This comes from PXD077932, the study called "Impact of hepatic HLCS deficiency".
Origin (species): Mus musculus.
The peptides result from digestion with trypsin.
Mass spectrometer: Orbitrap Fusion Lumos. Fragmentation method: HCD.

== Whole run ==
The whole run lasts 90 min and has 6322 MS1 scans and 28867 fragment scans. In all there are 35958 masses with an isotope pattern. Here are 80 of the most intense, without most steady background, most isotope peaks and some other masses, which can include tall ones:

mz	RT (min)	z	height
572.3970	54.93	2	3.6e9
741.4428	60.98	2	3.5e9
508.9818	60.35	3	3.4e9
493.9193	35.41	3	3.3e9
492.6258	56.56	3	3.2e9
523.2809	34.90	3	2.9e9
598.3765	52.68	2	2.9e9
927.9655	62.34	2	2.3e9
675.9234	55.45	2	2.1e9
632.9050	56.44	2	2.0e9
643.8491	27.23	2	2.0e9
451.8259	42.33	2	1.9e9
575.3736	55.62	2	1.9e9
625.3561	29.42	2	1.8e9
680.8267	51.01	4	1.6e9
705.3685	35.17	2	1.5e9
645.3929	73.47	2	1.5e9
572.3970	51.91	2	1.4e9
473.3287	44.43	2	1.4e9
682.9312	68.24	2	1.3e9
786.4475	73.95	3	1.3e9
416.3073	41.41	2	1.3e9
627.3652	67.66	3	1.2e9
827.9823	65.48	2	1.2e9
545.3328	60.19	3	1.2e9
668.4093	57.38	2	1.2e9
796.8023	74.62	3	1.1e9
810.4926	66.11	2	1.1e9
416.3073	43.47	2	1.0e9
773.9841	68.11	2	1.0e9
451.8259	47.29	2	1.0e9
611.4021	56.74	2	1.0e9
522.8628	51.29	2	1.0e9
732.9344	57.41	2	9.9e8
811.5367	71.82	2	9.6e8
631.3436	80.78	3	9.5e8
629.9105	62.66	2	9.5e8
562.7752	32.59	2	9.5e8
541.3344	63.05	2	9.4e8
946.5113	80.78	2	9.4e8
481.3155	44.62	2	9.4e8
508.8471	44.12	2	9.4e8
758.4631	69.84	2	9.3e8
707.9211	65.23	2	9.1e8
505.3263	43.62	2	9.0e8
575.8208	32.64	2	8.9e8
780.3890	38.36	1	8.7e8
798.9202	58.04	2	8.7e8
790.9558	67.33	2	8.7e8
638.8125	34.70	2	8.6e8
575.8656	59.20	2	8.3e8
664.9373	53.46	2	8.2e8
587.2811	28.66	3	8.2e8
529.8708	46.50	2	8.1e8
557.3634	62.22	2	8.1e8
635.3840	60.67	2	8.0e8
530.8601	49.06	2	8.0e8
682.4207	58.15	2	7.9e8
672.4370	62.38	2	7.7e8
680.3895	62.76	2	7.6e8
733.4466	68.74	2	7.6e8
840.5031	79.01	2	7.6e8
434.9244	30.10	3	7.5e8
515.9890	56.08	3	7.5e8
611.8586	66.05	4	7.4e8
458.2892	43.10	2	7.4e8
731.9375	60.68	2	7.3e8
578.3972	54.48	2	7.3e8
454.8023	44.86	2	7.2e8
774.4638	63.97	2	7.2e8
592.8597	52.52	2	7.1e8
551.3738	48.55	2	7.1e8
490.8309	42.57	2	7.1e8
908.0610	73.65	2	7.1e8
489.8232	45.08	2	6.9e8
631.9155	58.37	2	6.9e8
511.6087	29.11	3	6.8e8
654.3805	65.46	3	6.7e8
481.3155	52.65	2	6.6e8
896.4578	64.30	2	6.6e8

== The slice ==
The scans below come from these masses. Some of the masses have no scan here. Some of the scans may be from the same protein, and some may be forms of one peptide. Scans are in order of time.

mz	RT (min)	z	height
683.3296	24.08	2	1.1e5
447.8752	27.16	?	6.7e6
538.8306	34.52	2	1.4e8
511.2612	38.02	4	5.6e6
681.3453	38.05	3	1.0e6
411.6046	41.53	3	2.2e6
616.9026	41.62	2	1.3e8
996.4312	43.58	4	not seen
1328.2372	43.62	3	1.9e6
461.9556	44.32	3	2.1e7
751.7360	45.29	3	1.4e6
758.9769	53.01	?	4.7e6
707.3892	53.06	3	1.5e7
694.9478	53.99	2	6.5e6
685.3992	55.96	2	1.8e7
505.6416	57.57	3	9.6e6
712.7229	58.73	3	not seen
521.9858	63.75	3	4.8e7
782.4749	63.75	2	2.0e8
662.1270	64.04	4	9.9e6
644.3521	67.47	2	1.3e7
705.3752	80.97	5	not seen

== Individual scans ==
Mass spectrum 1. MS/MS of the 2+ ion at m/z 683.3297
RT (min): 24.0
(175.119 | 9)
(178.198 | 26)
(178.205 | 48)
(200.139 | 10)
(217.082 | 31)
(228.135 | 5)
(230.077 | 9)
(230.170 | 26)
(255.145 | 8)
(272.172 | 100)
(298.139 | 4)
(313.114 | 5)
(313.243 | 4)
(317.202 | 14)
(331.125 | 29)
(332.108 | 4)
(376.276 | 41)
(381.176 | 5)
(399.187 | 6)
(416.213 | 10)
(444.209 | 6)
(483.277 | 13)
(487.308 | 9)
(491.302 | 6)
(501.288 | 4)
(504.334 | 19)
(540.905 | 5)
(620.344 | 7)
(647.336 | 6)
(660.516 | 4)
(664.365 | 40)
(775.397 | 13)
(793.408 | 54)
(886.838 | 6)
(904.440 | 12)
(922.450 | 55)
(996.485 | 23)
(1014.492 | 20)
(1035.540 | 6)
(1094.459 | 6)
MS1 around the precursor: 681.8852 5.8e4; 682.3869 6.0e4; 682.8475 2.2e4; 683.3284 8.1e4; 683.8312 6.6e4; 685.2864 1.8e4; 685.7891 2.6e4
Ions assigned: 200.139 (int. NI-CO), 217.082 (b(2)), 228.135 (int. NI), 230.077 (int. DN), 230.170 (tag ion), 313.114 (b(3)-H2O), 331.125 (b(3)), 376.276 (y(1)), 416.213 (a(4)), 444.209 (b(4)), 487.308 (y(2)-NH3), 504.334 (y(2)), 647.336 (y(3)-NH3), 664.365 (y(3)), 775.397 (y(4)-H2O), 793.408 (y(4)), 904.440 (y(5)-H2O), 922.450 (y(5)), 1035.540 (y(6))
Match: TDNIEEC[Carbamidomethyl]QK[TMT6plex] (prob. 0.99)
From: Plasma kallikrein (Klkb1, P26262)

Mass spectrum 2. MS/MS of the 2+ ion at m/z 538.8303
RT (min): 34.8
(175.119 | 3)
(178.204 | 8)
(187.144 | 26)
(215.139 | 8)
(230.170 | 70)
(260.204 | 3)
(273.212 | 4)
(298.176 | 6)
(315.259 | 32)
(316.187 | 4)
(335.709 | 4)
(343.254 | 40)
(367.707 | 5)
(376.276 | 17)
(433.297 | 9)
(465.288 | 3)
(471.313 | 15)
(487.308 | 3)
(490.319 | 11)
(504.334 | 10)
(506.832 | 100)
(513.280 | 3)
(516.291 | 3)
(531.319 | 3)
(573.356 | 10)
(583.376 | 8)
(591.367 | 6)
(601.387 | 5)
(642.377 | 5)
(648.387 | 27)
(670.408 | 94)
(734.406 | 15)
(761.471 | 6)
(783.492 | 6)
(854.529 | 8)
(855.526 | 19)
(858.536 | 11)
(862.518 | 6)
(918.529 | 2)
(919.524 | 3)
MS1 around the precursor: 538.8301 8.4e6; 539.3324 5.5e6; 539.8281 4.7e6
Ions assigned: 187.144 (a(2)), 215.139 (b(2)), 230.170 (tag ion), 298.176 (b(3)-H2O), 316.187 (b(3)), 376.276 (y(1)), 433.297 (y(2)), 487.308 (y(3)-NH3), 504.334 (y(3)), 573.356 (y(4)-H2O), 591.367 (y(4)), 648.387 (y(5)), 761.471 (y(6)), 862.518 (y(7))
Match: TLTIGSAGK[TMT6plex] (prob. 0.50); TITIGSAGK[TMT6plex] (prob. 0.50)
Leucine and isoleucine cannot be told apart here.
From: Kynurenine--oxoglutarate transaminase 3 (Kyat3, Q71RI9) (or a close relative)

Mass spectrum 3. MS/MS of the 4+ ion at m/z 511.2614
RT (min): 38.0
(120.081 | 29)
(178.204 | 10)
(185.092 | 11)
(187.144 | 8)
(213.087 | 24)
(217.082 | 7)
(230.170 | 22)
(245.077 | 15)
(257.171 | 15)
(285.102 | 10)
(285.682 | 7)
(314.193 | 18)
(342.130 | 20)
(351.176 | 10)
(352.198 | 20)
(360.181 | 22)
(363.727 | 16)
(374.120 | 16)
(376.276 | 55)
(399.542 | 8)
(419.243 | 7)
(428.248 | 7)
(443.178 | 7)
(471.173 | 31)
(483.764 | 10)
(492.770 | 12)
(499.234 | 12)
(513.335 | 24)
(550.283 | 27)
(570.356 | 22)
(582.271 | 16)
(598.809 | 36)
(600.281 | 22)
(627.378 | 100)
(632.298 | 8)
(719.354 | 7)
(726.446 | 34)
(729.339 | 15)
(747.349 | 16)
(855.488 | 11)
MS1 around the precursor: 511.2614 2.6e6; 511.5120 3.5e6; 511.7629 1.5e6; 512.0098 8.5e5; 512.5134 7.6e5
Ions assigned: 120.081 (F immonium), 185.092 (int. PD-CO), 187.144 (a(2)), 213.087 (int. PD), 217.082 (int. DE-CO), 230.170 (tag ion), 245.077 (int. DE), 257.171 (y(2)²⁺), 285.102 (int. HM[Oxidation]), 285.682 (y(3)²⁺), 314.193 (y(4)²⁺), 342.130 (int. PDE), 351.176 (int. VGGH), 352.198 (b(3)), 363.727 (y(5)²⁺), 374.120 (int. DEE), 376.276 (y(1)), 399.542 (y(9)³⁺), 419.243 (y(6)-H2O²⁺), 428.248 (y(6)²⁺), 471.173 (int. PDEE), 483.764 (y(7)-H2O²⁺), 492.770 (y(7)²⁺), 499.234 (b(4)), 513.335 (y(2)), 550.283 (y(8)²⁺), 570.356 (y(3)), 582.271 (b(5)-H2O), 598.809 (y(9)²⁺), 600.281 (b(5)), 627.378 (y(4)), 719.354 (a(6)), 726.446 (y(5)), 729.339 (b(6)-H2O), 747.349 (b(6)), 855.488 (y(6))
Match: TIHM[Oxidation]TFVPDEEVGGHK[TMT6plex] (prob. 0.99)
From: Aminoacylase-1 (Acy1, Q99JW2)

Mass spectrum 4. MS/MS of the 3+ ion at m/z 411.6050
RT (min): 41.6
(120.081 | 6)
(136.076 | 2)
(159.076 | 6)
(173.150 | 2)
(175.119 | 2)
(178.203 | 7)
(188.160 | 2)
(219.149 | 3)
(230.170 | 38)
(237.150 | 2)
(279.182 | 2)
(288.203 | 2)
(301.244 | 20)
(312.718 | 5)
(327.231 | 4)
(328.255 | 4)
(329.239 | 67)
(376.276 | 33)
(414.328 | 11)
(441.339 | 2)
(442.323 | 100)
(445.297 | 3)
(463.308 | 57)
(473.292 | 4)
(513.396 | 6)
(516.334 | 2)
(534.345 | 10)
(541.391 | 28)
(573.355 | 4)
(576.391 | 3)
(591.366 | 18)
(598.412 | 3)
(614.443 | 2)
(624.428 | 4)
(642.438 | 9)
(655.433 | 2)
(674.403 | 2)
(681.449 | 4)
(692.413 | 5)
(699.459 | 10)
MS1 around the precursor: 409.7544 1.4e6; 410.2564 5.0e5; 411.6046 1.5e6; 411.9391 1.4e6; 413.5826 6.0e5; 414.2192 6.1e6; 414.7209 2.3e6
Ions assigned: 159.076 (int. TG), 230.170 (tag ion), 301.244 (a(1)), 329.239 (b(1)), 376.276 (y(1)), 414.328 (a(2)), 442.323 (b(2)), 445.297 (y(2)-H2O), 463.308 (y(2)), 513.396 (a(3)), 516.334 (y(3)-H2O), 534.345 (y(3)), 541.391 (b(3)), 573.355 (y(4)-H2O), 591.366 (y(4)), 614.443 (a(4)), 624.428 (b(4)-H2O), 642.438 (b(4)), 674.403 (y(5)-H2O), 681.449 (b(5)-H2O), 692.413 (y(5)), 699.459 (b(5))
Match: [TMT6plex]-VIVTGASK[TMT6plex] (prob. 0.99)
From: 11-beta-hydroxysteroid dehydrogenase 1 (Hsd11b1, P50172)

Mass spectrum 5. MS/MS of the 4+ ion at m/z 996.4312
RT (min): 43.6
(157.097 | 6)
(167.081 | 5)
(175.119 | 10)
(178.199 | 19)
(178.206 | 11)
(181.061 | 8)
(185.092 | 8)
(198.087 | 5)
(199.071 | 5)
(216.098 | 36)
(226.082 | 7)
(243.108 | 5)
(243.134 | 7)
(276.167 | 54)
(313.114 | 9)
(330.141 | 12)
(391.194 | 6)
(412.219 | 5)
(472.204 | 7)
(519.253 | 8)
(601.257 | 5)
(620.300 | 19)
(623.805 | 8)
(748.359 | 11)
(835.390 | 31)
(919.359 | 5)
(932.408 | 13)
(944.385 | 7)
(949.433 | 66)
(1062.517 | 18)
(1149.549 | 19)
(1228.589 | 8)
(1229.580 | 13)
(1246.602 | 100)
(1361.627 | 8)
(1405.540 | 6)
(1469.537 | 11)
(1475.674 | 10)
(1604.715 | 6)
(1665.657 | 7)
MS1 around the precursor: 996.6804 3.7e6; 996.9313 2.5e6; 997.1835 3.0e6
Ions assigned: 157.097 (int. VG), 167.081 (int. PS-H2O), 175.119 (y(1)), 185.092 (int. PS), 198.087 (b(2)-H2O), 199.071 (b(2)-NH3), 216.098 (b(2)), 243.108 (int. QN), 243.134 (int. LE), 276.167 (y(2)), 313.114 (b(3)-NH3), 330.141 (b(3)), 391.194 (y(3)), 412.219 (int. PSIN), 472.204 (int. LEND), 519.253 (y(4)), 620.300 (y(5)), 623.805 (y(11)²⁺), 748.359 (y(6)), 835.390 (y(7)), 919.359 (b(17)²⁺), 932.408 (y(8)-NH3), 949.433 (y(8)), 1062.517 (y(9)), 1149.549 (y(10)), 1228.589 (y(11)-H2O), 1229.580 (y(11)-NH3), 1246.602 (y(11)), 1361.627 (y(12)), 1405.540 (b(13)-CH4SO), 1469.537 (b(13)), 1475.674 (y(13)), 1604.715 (y(14)), 1665.657 (b(15))
Match: SQNTNM[Oxidation]SDSGC[Carbamidomethyl]RDPVGDSQNVLENDPSINSQTQDTR (prob. 0.98)
From: Torsin-1A-interacting protein 2 (Tor1aip2, Q8BYU6)

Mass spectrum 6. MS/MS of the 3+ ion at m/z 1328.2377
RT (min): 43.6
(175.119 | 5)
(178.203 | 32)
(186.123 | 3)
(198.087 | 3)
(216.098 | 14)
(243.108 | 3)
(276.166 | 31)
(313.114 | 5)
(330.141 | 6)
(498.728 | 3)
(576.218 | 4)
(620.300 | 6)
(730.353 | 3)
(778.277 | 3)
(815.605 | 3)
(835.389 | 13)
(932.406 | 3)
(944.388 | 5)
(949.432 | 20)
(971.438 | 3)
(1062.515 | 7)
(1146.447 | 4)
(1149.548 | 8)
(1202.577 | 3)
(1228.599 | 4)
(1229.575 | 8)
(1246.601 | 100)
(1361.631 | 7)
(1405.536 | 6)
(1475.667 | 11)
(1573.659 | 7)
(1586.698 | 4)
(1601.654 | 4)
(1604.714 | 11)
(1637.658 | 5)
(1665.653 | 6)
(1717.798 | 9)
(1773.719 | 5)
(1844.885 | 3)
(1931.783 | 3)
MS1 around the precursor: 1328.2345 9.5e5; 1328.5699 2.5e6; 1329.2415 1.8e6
Same neutral mass as scan 5, at another charge and at about the same time. Shared peaks include that scan's y(7), y(8), y(9), y(10), y(11), y(12), y(13) and y(14).
Ions assigned: 175.119 (y(1)), 198.087 (b(2)-H2O), 216.098 (b(2)), 243.108 (int. QN), 276.166 (y(2)), 313.114 (b(3)-NH3), 330.141 (b(3)), 620.300 (y(5)), 730.353 (y(6)-H2O), 835.389 (y(7)), 932.406 (y(8)-NH3), 949.432 (y(8)), 1062.515 (y(9)), 1149.548 (y(10)), 1228.599 (y(11)-H2O), 1229.575 (y(11)-NH3), 1246.601 (y(11)), 1361.631 (y(12)), 1405.536 (b(13)-CH4SO), 1475.667 (y(13)), 1586.698 (y(14)-H2O), 1601.654 (b(15)-CH4SO), 1604.714 (y(14)), 1637.658 (a(15)), 1665.653 (b(15)), 1717.798 (y(15))
Match: SQNTNM[Oxidation]SDSGC[Carbamidomethyl]RDPVGDSQNVLENDPSINSQTQDTR (prob. 0.90)
From: Torsin-1A-interacting protein 2 (Tor1aip2, Q8BYU6)

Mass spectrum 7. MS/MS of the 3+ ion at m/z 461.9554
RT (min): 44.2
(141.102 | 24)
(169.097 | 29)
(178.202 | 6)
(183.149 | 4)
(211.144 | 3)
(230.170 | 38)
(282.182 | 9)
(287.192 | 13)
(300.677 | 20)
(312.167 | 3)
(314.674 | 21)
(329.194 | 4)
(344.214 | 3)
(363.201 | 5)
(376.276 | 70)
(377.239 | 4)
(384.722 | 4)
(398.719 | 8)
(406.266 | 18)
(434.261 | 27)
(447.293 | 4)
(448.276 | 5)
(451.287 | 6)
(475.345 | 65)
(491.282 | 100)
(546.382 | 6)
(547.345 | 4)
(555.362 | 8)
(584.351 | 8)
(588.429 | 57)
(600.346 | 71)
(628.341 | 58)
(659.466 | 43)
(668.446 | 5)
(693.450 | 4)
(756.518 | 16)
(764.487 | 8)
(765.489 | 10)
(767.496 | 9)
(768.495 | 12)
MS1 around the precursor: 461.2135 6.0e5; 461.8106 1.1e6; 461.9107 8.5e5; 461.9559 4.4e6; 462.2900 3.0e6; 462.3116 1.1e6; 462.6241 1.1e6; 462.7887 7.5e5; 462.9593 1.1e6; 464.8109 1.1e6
Ions assigned: 141.102 (int. PA-CO), 169.097 (int. PA), 230.170 (tag ion), 282.182 (int. PAL), 287.192 (b(1)), 314.674 (b(4)²⁺), 363.201 (b(5)²⁺), 376.276 (y(1)), 398.719 (b(6)²⁺), 406.266 (a(2)), 434.261 (b(2)), 447.293 (y(6)²⁺), 475.345 (y(2)), 491.282 (b(3)), 588.429 (y(3)), 600.346 (a(4)), 628.341 (b(4)), 659.466 (y(4)), 756.518 (y(5))
Match: [TMT6plex]-GFGHPALVK[TMT6plex] (prob. 0.99)
From: Kynurenine--oxoglutarate transaminase 3 (Kyat3, Q71RI9)

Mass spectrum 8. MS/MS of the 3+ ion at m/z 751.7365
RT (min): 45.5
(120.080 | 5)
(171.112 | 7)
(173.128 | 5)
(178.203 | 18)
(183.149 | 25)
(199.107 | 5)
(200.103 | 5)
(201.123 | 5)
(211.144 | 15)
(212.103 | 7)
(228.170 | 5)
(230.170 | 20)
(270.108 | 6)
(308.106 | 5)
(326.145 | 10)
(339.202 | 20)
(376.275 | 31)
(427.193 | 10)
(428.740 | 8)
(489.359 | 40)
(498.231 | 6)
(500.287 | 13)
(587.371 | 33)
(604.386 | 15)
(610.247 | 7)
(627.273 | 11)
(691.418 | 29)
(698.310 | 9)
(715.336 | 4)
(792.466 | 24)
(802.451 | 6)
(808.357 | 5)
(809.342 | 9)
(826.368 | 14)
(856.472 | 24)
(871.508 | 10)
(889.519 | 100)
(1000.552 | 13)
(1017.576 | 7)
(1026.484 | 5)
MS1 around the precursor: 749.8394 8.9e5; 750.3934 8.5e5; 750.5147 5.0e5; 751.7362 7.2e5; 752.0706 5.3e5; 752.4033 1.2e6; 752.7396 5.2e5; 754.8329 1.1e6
Ions assigned: 171.112 (int. TP-CO), 173.128 (a(2)), 183.149 (int. PL-CO), 199.107 (int. TP), 200.103 (int. AQ), 201.123 (b(2)), 211.144 (int. PL), 212.103 (int. PN), 230.170 (tag ion), 326.145 (int. PNN), 339.202 (int. QPL), 376.275 (y(1)), 427.193 (int. TPNN), 489.359 (y(2)), 498.231 (int. PNNTA), 500.287 (y(7)-H2O²⁺), 604.386 (y(3)), 627.273 (int. PNNTAE), 691.418 (y(4)), 792.466 (y(5)), 871.508 (y(6)-H2O), 889.519 (y(6)), 1000.552 (y(7)-NH3), 1017.576 (y(7)), 1026.484 (b(10))
Match: VTPNNTAEAQPLQPTSDLK[TMT6plex] (prob. 0.99)
From: Torsin-1A-interacting protein 2 (Tor1aip2, Q8BYU6)

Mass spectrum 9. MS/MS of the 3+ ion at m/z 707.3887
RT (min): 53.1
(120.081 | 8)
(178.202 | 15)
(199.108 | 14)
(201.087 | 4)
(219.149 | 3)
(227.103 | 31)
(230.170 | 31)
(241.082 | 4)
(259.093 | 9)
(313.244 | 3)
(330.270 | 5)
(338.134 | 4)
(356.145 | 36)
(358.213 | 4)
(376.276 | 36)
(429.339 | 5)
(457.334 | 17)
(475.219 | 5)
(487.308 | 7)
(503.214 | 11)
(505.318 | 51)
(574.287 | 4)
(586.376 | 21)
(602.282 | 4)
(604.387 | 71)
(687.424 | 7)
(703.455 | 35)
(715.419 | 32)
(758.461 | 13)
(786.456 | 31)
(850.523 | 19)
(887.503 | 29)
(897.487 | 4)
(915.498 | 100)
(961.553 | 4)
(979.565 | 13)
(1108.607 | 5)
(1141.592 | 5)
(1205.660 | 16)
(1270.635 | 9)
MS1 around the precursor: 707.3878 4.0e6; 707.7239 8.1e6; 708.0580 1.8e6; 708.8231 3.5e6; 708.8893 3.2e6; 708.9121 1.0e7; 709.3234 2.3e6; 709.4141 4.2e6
Ions assigned: 120.081 (F immonium), 199.108 (int. EP-CO), 201.087 (int. EA), 227.103 (int. EP), 230.170 (tag ion), 241.082 (int. EE-H2O), 259.093 (int. EE), 330.270 (a(1)), 338.134 (int. EPE-H2O), 356.145 (int. EPE), 358.213 (b(4)²⁺), 376.276 (y(1)), 429.339 (a(2)), 457.334 (b(2)), 487.308 (y(2)-H2O), 503.214 (int. PEEF), 505.318 (y(2)), 586.376 (b(3)), 602.282 (int. PEEFV), 604.387 (y(3)), 687.424 (a(4)), 703.455 (y(4)), 715.419 (b(4)), 758.461 (a(5)), 786.456 (b(5)), 850.523 (y(5)), 887.503 (a(6)), 897.487 (b(6)-H2O), 915.498 (b(6)), 961.553 (y(6)-H2O), 979.565 (y(6)), 1108.607 (y(7)), 1141.592 (b(8)), 1205.660 (y(8)), 1270.635 (b(9))
Match: K[TMT6plex]VEEAEPEEFVVEK[TMT6plex] (prob. 0.90); [TMT6plex]-KVEEAEPEEFVVEK[TMT6plex] (prob. 0.10)
The site of the modification is ambiguous.
From: Cbx3 protein (Cbx3, Q9DCC5)

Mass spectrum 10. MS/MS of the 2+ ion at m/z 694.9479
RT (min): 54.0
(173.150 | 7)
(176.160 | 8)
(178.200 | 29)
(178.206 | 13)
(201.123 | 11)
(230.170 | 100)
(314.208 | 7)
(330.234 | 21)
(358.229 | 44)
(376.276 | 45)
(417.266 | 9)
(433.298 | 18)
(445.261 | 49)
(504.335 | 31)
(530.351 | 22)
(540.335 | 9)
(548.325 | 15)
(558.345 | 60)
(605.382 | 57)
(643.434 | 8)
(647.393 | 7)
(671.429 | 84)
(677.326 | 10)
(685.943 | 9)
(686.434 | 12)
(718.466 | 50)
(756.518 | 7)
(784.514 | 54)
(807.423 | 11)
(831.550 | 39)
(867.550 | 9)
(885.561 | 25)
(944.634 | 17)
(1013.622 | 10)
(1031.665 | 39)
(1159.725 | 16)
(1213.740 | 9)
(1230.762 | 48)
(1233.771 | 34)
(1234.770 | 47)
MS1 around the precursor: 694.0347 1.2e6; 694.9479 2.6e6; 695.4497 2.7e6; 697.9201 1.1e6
Ions assigned: 201.123 (int. SL), 230.170 (tag ion), 314.208 (int. SLL), 330.234 (a(1)), 358.229 (b(1)), 376.276 (y(1)), 417.266 (a(2)), 445.261 (b(2)), 504.335 (y(2)), 530.351 (a(3)), 540.335 (b(3)-H2O), 558.345 (b(3)), 605.382 (y(3)), 643.434 (a(4)), 671.429 (b(4)), 685.943 (p-H2O²⁺), 686.434 (p-NH3²⁺), 718.466 (y(4)), 756.518 (a(5)), 784.514 (b(5)), 831.550 (y(5)), 867.550 (b(6)-H2O), 885.561 (b(6)), 944.634 (y(6)), 1013.622 (b(7)), 1031.665 (y(7))
Match: [TMT6plex]-QSLLLTQK[TMT6plex] (prob. 0.99)
From: 5-formyltetrahydrofolate cyclo-ligase (Mthfs, Q9D110)

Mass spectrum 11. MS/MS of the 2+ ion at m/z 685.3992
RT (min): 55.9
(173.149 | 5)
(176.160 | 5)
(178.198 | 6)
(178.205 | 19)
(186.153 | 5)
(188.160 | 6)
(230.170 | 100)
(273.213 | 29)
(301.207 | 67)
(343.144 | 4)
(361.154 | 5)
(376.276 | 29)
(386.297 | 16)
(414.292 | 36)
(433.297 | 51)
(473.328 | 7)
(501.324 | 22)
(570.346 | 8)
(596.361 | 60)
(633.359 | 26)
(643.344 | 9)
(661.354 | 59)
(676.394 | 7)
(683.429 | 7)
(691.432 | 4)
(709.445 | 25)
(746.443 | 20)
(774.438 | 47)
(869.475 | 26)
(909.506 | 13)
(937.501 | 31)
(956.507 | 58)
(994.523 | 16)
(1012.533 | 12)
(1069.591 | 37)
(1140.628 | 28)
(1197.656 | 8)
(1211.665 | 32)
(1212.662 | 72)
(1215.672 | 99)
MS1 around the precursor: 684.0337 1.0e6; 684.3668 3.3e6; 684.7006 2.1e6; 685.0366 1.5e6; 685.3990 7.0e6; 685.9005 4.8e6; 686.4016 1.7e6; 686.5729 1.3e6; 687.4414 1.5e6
Ions assigned: 230.170 (tag ion), 273.213 (a(1)), 301.207 (b(1)), 343.144 (int. LSC[Carbamidomethyl]-H2O), 361.154 (int. LSC[Carbamidomethyl]), 376.276 (y(1)), 386.297 (a(2)), 414.292 (b(2)), 433.297 (y(2)), 473.328 (a(3)), 501.324 (b(3)), 596.361 (y(3)), 633.359 (a(4)), 643.344 (b(4)-H2O), 661.354 (b(4)), 676.394 (p-H2O²⁺), 691.432 (y(4)-H2O), 709.445 (y(4)), 746.443 (a(5)), 774.438 (b(5)), 869.475 (y(5)), 909.506 (a(6)), 937.501 (b(6)), 956.507 (y(6)), 994.523 (b(7)), 1069.591 (y(7))
Match: [TMT6plex]-ALSC[Carbamidomethyl]LYGK[TMT6plex] (prob. 0.99)
From: Kynurenine--oxoglutarate transaminase 3 (Kyat3, Q71RI9)

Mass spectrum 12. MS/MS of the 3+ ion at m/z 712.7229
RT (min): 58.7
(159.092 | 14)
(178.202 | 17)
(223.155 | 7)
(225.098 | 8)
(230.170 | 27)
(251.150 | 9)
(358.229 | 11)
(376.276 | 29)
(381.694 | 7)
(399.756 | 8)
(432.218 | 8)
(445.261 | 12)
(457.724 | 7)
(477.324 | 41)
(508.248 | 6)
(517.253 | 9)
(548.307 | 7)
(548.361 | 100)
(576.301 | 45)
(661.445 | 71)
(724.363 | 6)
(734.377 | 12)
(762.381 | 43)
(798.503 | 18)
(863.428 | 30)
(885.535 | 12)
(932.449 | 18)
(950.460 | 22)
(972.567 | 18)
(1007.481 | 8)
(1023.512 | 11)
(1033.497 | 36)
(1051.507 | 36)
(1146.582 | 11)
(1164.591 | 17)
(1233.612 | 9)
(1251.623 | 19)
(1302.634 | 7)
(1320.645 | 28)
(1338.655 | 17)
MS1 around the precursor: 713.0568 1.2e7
Ions assigned: 159.092 (W immonium), 223.155 (int. HL-CO), 225.098 (int. SH), 230.170 (tag ion), 251.150 (int. HL), 358.229 (b(1)), 376.276 (y(1)), 399.756 (y(5)²⁺), 445.261 (b(2)), 477.324 (y(2)), 548.307 (a(3)), 548.361 (y(3)), 576.301 (b(3)), 661.445 (y(4)), 762.381 (b(4)), 798.503 (y(5)), 863.428 (b(5)), 885.535 (y(6)), 932.449 (b(6)-H2O), 950.460 (b(6)), 972.567 (y(7)), 1023.512 (a(7)), 1033.497 (b(7)-H2O), 1051.507 (b(7)), 1146.582 (b(8)-H2O), 1164.591 (b(8)), 1233.612 (b(9)-H2O), 1251.623 (b(9)), 1320.645 (b(10)-H2O), 1338.655 (b(10))
Match: [TMT6plex]-QSMWTSTISSHLATK[TMT6plex] (prob. 0.99)
From: Dihydropteridine reductase (Qdpr, Q8BVI4)

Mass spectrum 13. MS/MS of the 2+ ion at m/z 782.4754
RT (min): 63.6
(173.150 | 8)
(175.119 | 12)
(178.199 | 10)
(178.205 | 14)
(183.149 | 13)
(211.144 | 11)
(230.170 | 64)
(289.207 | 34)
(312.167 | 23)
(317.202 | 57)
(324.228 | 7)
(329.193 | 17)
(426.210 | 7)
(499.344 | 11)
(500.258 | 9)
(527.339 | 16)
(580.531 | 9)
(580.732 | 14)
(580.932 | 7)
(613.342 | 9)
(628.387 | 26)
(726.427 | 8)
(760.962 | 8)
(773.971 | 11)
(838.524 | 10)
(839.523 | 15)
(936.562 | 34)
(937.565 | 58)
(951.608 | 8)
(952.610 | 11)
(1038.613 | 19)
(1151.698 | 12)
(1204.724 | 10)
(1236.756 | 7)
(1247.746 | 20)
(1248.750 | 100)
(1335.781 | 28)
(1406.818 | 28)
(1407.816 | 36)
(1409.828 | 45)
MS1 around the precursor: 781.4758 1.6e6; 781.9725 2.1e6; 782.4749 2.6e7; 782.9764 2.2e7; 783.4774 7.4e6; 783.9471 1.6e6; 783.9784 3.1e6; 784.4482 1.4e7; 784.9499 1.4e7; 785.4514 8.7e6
Ions assigned: 175.119 (y(1)), 230.170 (tag ion), 289.207 (a(1)), 312.167 (y(3)-NH3), 317.202 (b(1)), 324.228 (int. PIL), 329.193 (y(3)), 426.210 (y(4)-NH3), 499.344 (a(3)), 500.258 (y(5)), 527.339 (b(3)), 613.342 (y(6)), 628.387 (b(4)), 726.427 (y(7)), 838.524 (b(6)), 936.562 (y(9)), 951.608 (b(7)), 1247.746 (y(12))
Match: [TMT6plex]-SPLTPILLGNPGR (prob. 0.99)
From: 11-beta-hydroxysteroid dehydrogenase 1 (Hsd11b1, P50172)

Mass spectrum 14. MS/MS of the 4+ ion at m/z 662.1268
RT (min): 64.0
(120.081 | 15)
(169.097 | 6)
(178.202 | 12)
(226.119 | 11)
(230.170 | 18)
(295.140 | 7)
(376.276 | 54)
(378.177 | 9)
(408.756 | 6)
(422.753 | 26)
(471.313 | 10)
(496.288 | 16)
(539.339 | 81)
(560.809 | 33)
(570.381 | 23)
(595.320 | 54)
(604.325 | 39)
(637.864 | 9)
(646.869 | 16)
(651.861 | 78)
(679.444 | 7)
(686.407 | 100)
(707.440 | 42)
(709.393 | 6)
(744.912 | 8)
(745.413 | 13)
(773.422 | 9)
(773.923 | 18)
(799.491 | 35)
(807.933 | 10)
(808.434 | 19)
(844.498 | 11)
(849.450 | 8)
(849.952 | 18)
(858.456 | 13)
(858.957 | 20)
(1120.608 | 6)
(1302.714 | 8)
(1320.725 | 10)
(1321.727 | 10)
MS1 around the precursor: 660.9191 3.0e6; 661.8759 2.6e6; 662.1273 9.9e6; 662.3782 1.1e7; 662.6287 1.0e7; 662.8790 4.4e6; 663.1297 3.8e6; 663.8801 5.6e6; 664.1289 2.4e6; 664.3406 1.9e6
Ions assigned: 120.081 (F immonium), 169.097 (int. PA), 226.119 (int. PAG), 230.170 (tag ion), 376.276 (y(1)), 422.753 (b(6)²⁺), 471.313 (b(3)), 496.288 (b(7)²⁺), 539.339 (y(2)), 560.809 (b(8)²⁺), 570.381 (b(4)), 595.320 (b(9)-H2O²⁺), 604.325 (b(9)²⁺), 651.861 (b(10)-H2O²⁺), 679.444 (a(5)), 686.407 (y(3)), 707.440 (b(5)), 709.393 (b(11)²⁺), 744.912 (b(12)²⁺), 745.413 (b(12)²⁺ isotope), 773.422 (b(13)²⁺), 799.491 (y(4)), 807.933 (b(14)-H2O²⁺), 808.434 (b(14)-H2O²⁺ isotope), 844.498 (b(6)), 858.456 (b(15)-H2O²⁺), 858.957 (b(15)-H2O²⁺ isotope), 1120.608 (b(8)), 1302.714 (b(10)-H2O), 1320.725 (b(10)), 1321.727 (b(10) isotope)
Match: [TMT6plex]-AAVVHHFESLPAGSTLIFYK[TMT6plex] (prob. 0.99)
From: Torsin-1A-interacting protein 2 (Tor1aip2, Q8BYU6)

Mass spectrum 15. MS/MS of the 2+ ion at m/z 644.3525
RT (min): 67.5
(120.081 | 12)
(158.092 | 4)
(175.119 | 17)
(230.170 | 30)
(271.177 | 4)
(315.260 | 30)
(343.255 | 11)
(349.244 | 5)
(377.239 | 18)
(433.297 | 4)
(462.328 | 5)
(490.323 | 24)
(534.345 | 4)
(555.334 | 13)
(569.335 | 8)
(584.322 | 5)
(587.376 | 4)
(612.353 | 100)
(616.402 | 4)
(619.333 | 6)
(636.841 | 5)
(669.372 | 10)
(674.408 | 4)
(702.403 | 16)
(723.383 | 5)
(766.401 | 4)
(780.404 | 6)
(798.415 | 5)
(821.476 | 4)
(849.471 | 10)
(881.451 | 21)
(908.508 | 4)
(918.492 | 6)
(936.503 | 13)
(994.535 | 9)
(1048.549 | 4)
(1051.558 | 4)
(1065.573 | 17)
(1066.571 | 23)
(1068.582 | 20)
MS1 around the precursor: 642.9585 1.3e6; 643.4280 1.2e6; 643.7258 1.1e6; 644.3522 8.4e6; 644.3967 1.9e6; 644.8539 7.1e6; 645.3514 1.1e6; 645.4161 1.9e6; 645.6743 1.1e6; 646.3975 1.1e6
Ions assigned: 120.081 (F immonium), 158.092 (y(1)-NH3), 175.119 (y(1)), 230.170 (tag ion), 271.177 (y(2)-NH3), 315.260 (a(1)), 343.255 (b(1)), 555.334 (b(3)-CH4SO), 612.353 (p-CH4SO²⁺), 619.333 (b(3)), 669.372 (y(5)), 702.403 (b(4)-CH4SO), 766.401 (b(4)), 780.404 (y(6)-H2O), 798.415 (y(6)), 849.471 (b(5)-CH4SO), 881.451 (y(7)-CH4SO), 936.503 (b(6)-CH4SO)
Match: [TMT6plex]-IM[Oxidation]EFFSLR (prob. 0.99)
From: 11-beta-hydroxysteroid dehydrogenase 1 (Hsd11b1, P50172)

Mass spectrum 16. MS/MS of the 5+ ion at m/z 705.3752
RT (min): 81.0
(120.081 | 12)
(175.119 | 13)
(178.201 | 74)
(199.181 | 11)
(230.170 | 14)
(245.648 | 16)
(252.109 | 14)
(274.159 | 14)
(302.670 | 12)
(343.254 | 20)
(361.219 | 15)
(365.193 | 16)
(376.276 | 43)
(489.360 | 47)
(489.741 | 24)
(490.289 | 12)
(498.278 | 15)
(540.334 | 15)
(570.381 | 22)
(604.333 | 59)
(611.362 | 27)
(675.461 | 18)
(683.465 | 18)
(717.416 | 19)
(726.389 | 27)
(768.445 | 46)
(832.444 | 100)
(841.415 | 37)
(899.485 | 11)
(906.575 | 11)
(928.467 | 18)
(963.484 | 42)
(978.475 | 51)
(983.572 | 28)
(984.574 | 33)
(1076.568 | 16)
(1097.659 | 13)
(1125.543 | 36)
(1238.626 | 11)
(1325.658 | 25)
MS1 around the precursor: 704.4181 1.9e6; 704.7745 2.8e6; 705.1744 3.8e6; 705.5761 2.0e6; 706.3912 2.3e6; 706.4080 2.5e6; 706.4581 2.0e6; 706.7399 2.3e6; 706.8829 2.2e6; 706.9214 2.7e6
Ions assigned: 120.081 (F immonium), 175.119 (y(1)), 230.170 (tag ion), 252.109 (int. NH), 343.254 (b(1)), 361.219 (y(3)), 365.193 (int. LNH), 489.741 (y(8)²⁺), 490.289 (b(2)), 498.278 (y(4)), 540.334 (b(4)-CH4SO), 604.333 (b(4)), 611.362 (y(5)), 717.416 (b(5)), 726.389 (y(6)), 768.445 (b(6)-CH4SO), 832.444 (b(6)), 841.415 (y(7)), 899.485 (b(7)-CH4SO), 928.467 (y(16)²⁺), 963.484 (b(7)), 978.475 (y(8)), 1076.568 (b(8)), 1125.543 (y(9)), 1238.626 (y(10)), 1325.658 (y(11))
Match: [TMT6plex]-LM[Oxidation]GGLDMLILNHITQTSLSLFHDDIHSVR picked at isotope +1 (prob. 0.98)
From: 11-beta-hydroxysteroid dehydrogenase 1 (Hsd11b1, P50172)

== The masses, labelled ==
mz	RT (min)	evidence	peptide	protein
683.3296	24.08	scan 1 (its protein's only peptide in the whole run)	TDNIEEC[Carbamidomethyl]QK[TMT6plex]	Klkb1 (rests on one peptide)
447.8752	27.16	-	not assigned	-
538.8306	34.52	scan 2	TLTIGSAGK[TMT6plex] (I or L uncertain)	Kyat3 (or a close relative)
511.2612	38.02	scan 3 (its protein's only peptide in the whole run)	TIHM[Oxidation]TFVPDEEVGGHK[TMT6plex]	Acy1 (rests on one peptide)
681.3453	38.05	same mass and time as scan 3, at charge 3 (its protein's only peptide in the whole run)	TIHM[Oxidation]TFVPDEEVGGHK[TMT6plex]	Acy1 (rests on one peptide)
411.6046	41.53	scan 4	[TMT6plex]-VIVTGASK[TMT6plex]	Hsd11b1
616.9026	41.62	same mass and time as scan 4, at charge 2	[TMT6plex]-VIVTGASK[TMT6plex]	Hsd11b1
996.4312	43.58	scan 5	SQNTNM[Oxidation]SDSGC[Carbamidomethyl]RDPVGDSQNVLENDPSINSQTQDTR	Tor1aip2
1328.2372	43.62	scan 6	SQNTNM[Oxidation]SDSGC[Carbamidomethyl]RDPVGDSQNVLENDPSINSQTQDTR	Tor1aip2
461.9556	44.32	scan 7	[TMT6plex]-GFGHPALVK[TMT6plex]	Kyat3
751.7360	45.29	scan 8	VTPNNTAEAQPLQPTSDLK[TMT6plex]	Tor1aip2
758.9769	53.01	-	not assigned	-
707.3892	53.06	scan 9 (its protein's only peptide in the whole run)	K[TMT6plex]VEEAEPEEFVVEK[TMT6plex] (site uncertain)	Cbx3 (rests on one peptide)
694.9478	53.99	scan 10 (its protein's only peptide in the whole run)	[TMT6plex]-QSLLLTQK[TMT6plex]	Mthfs (rests on one peptide)
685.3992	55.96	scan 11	[TMT6plex]-ALSC[Carbamidomethyl]LYGK[TMT6plex]	Kyat3
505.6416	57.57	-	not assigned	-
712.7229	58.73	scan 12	[TMT6plex]-QSMWTSTISSHLATK[TMT6plex]	Qdpr
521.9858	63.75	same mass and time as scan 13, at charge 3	[TMT6plex]-SPLTPILLGNPGR	Hsd11b1
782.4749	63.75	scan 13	[TMT6plex]-SPLTPILLGNPGR	Hsd11b1
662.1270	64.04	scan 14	[TMT6plex]-AAVVHHFESLPAGSTLIFYK[TMT6plex]	Tor1aip2
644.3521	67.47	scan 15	[TMT6plex]-IM[Oxidation]EFFSLR	Hsd11b1
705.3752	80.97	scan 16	[TMT6plex]-LM[Oxidation]GGLDMLILNHITQTSLSLFHDDIHSVR picked at isotope +1	Hsd11b1

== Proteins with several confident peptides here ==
- Scans 2, 7 and 11: 3 peptides of Kynurenine--oxoglutarate transaminase 3 (Kyat3, Q71RI9). These scans cover residues 101-117 and 273-281 of its 455 residues. 1 of the peptides could also come from a close relative.
- Scans 4, 13, 15 and 16: 4 peptides of 11-beta-hydroxysteroid dehydrogenase 1 (Hsd11b1, P50172). These scans cover residues 37-44, 109-137, 261-273 and 275-282 of its 292 residues.
- Scans 5, 6, 8 and 14: 3 peptides of Torsin-1A-interacting protein 2 (Tor1aip2, Q8BYU6). These scans cover residues 7-61 and 393-412 of its 502 residues.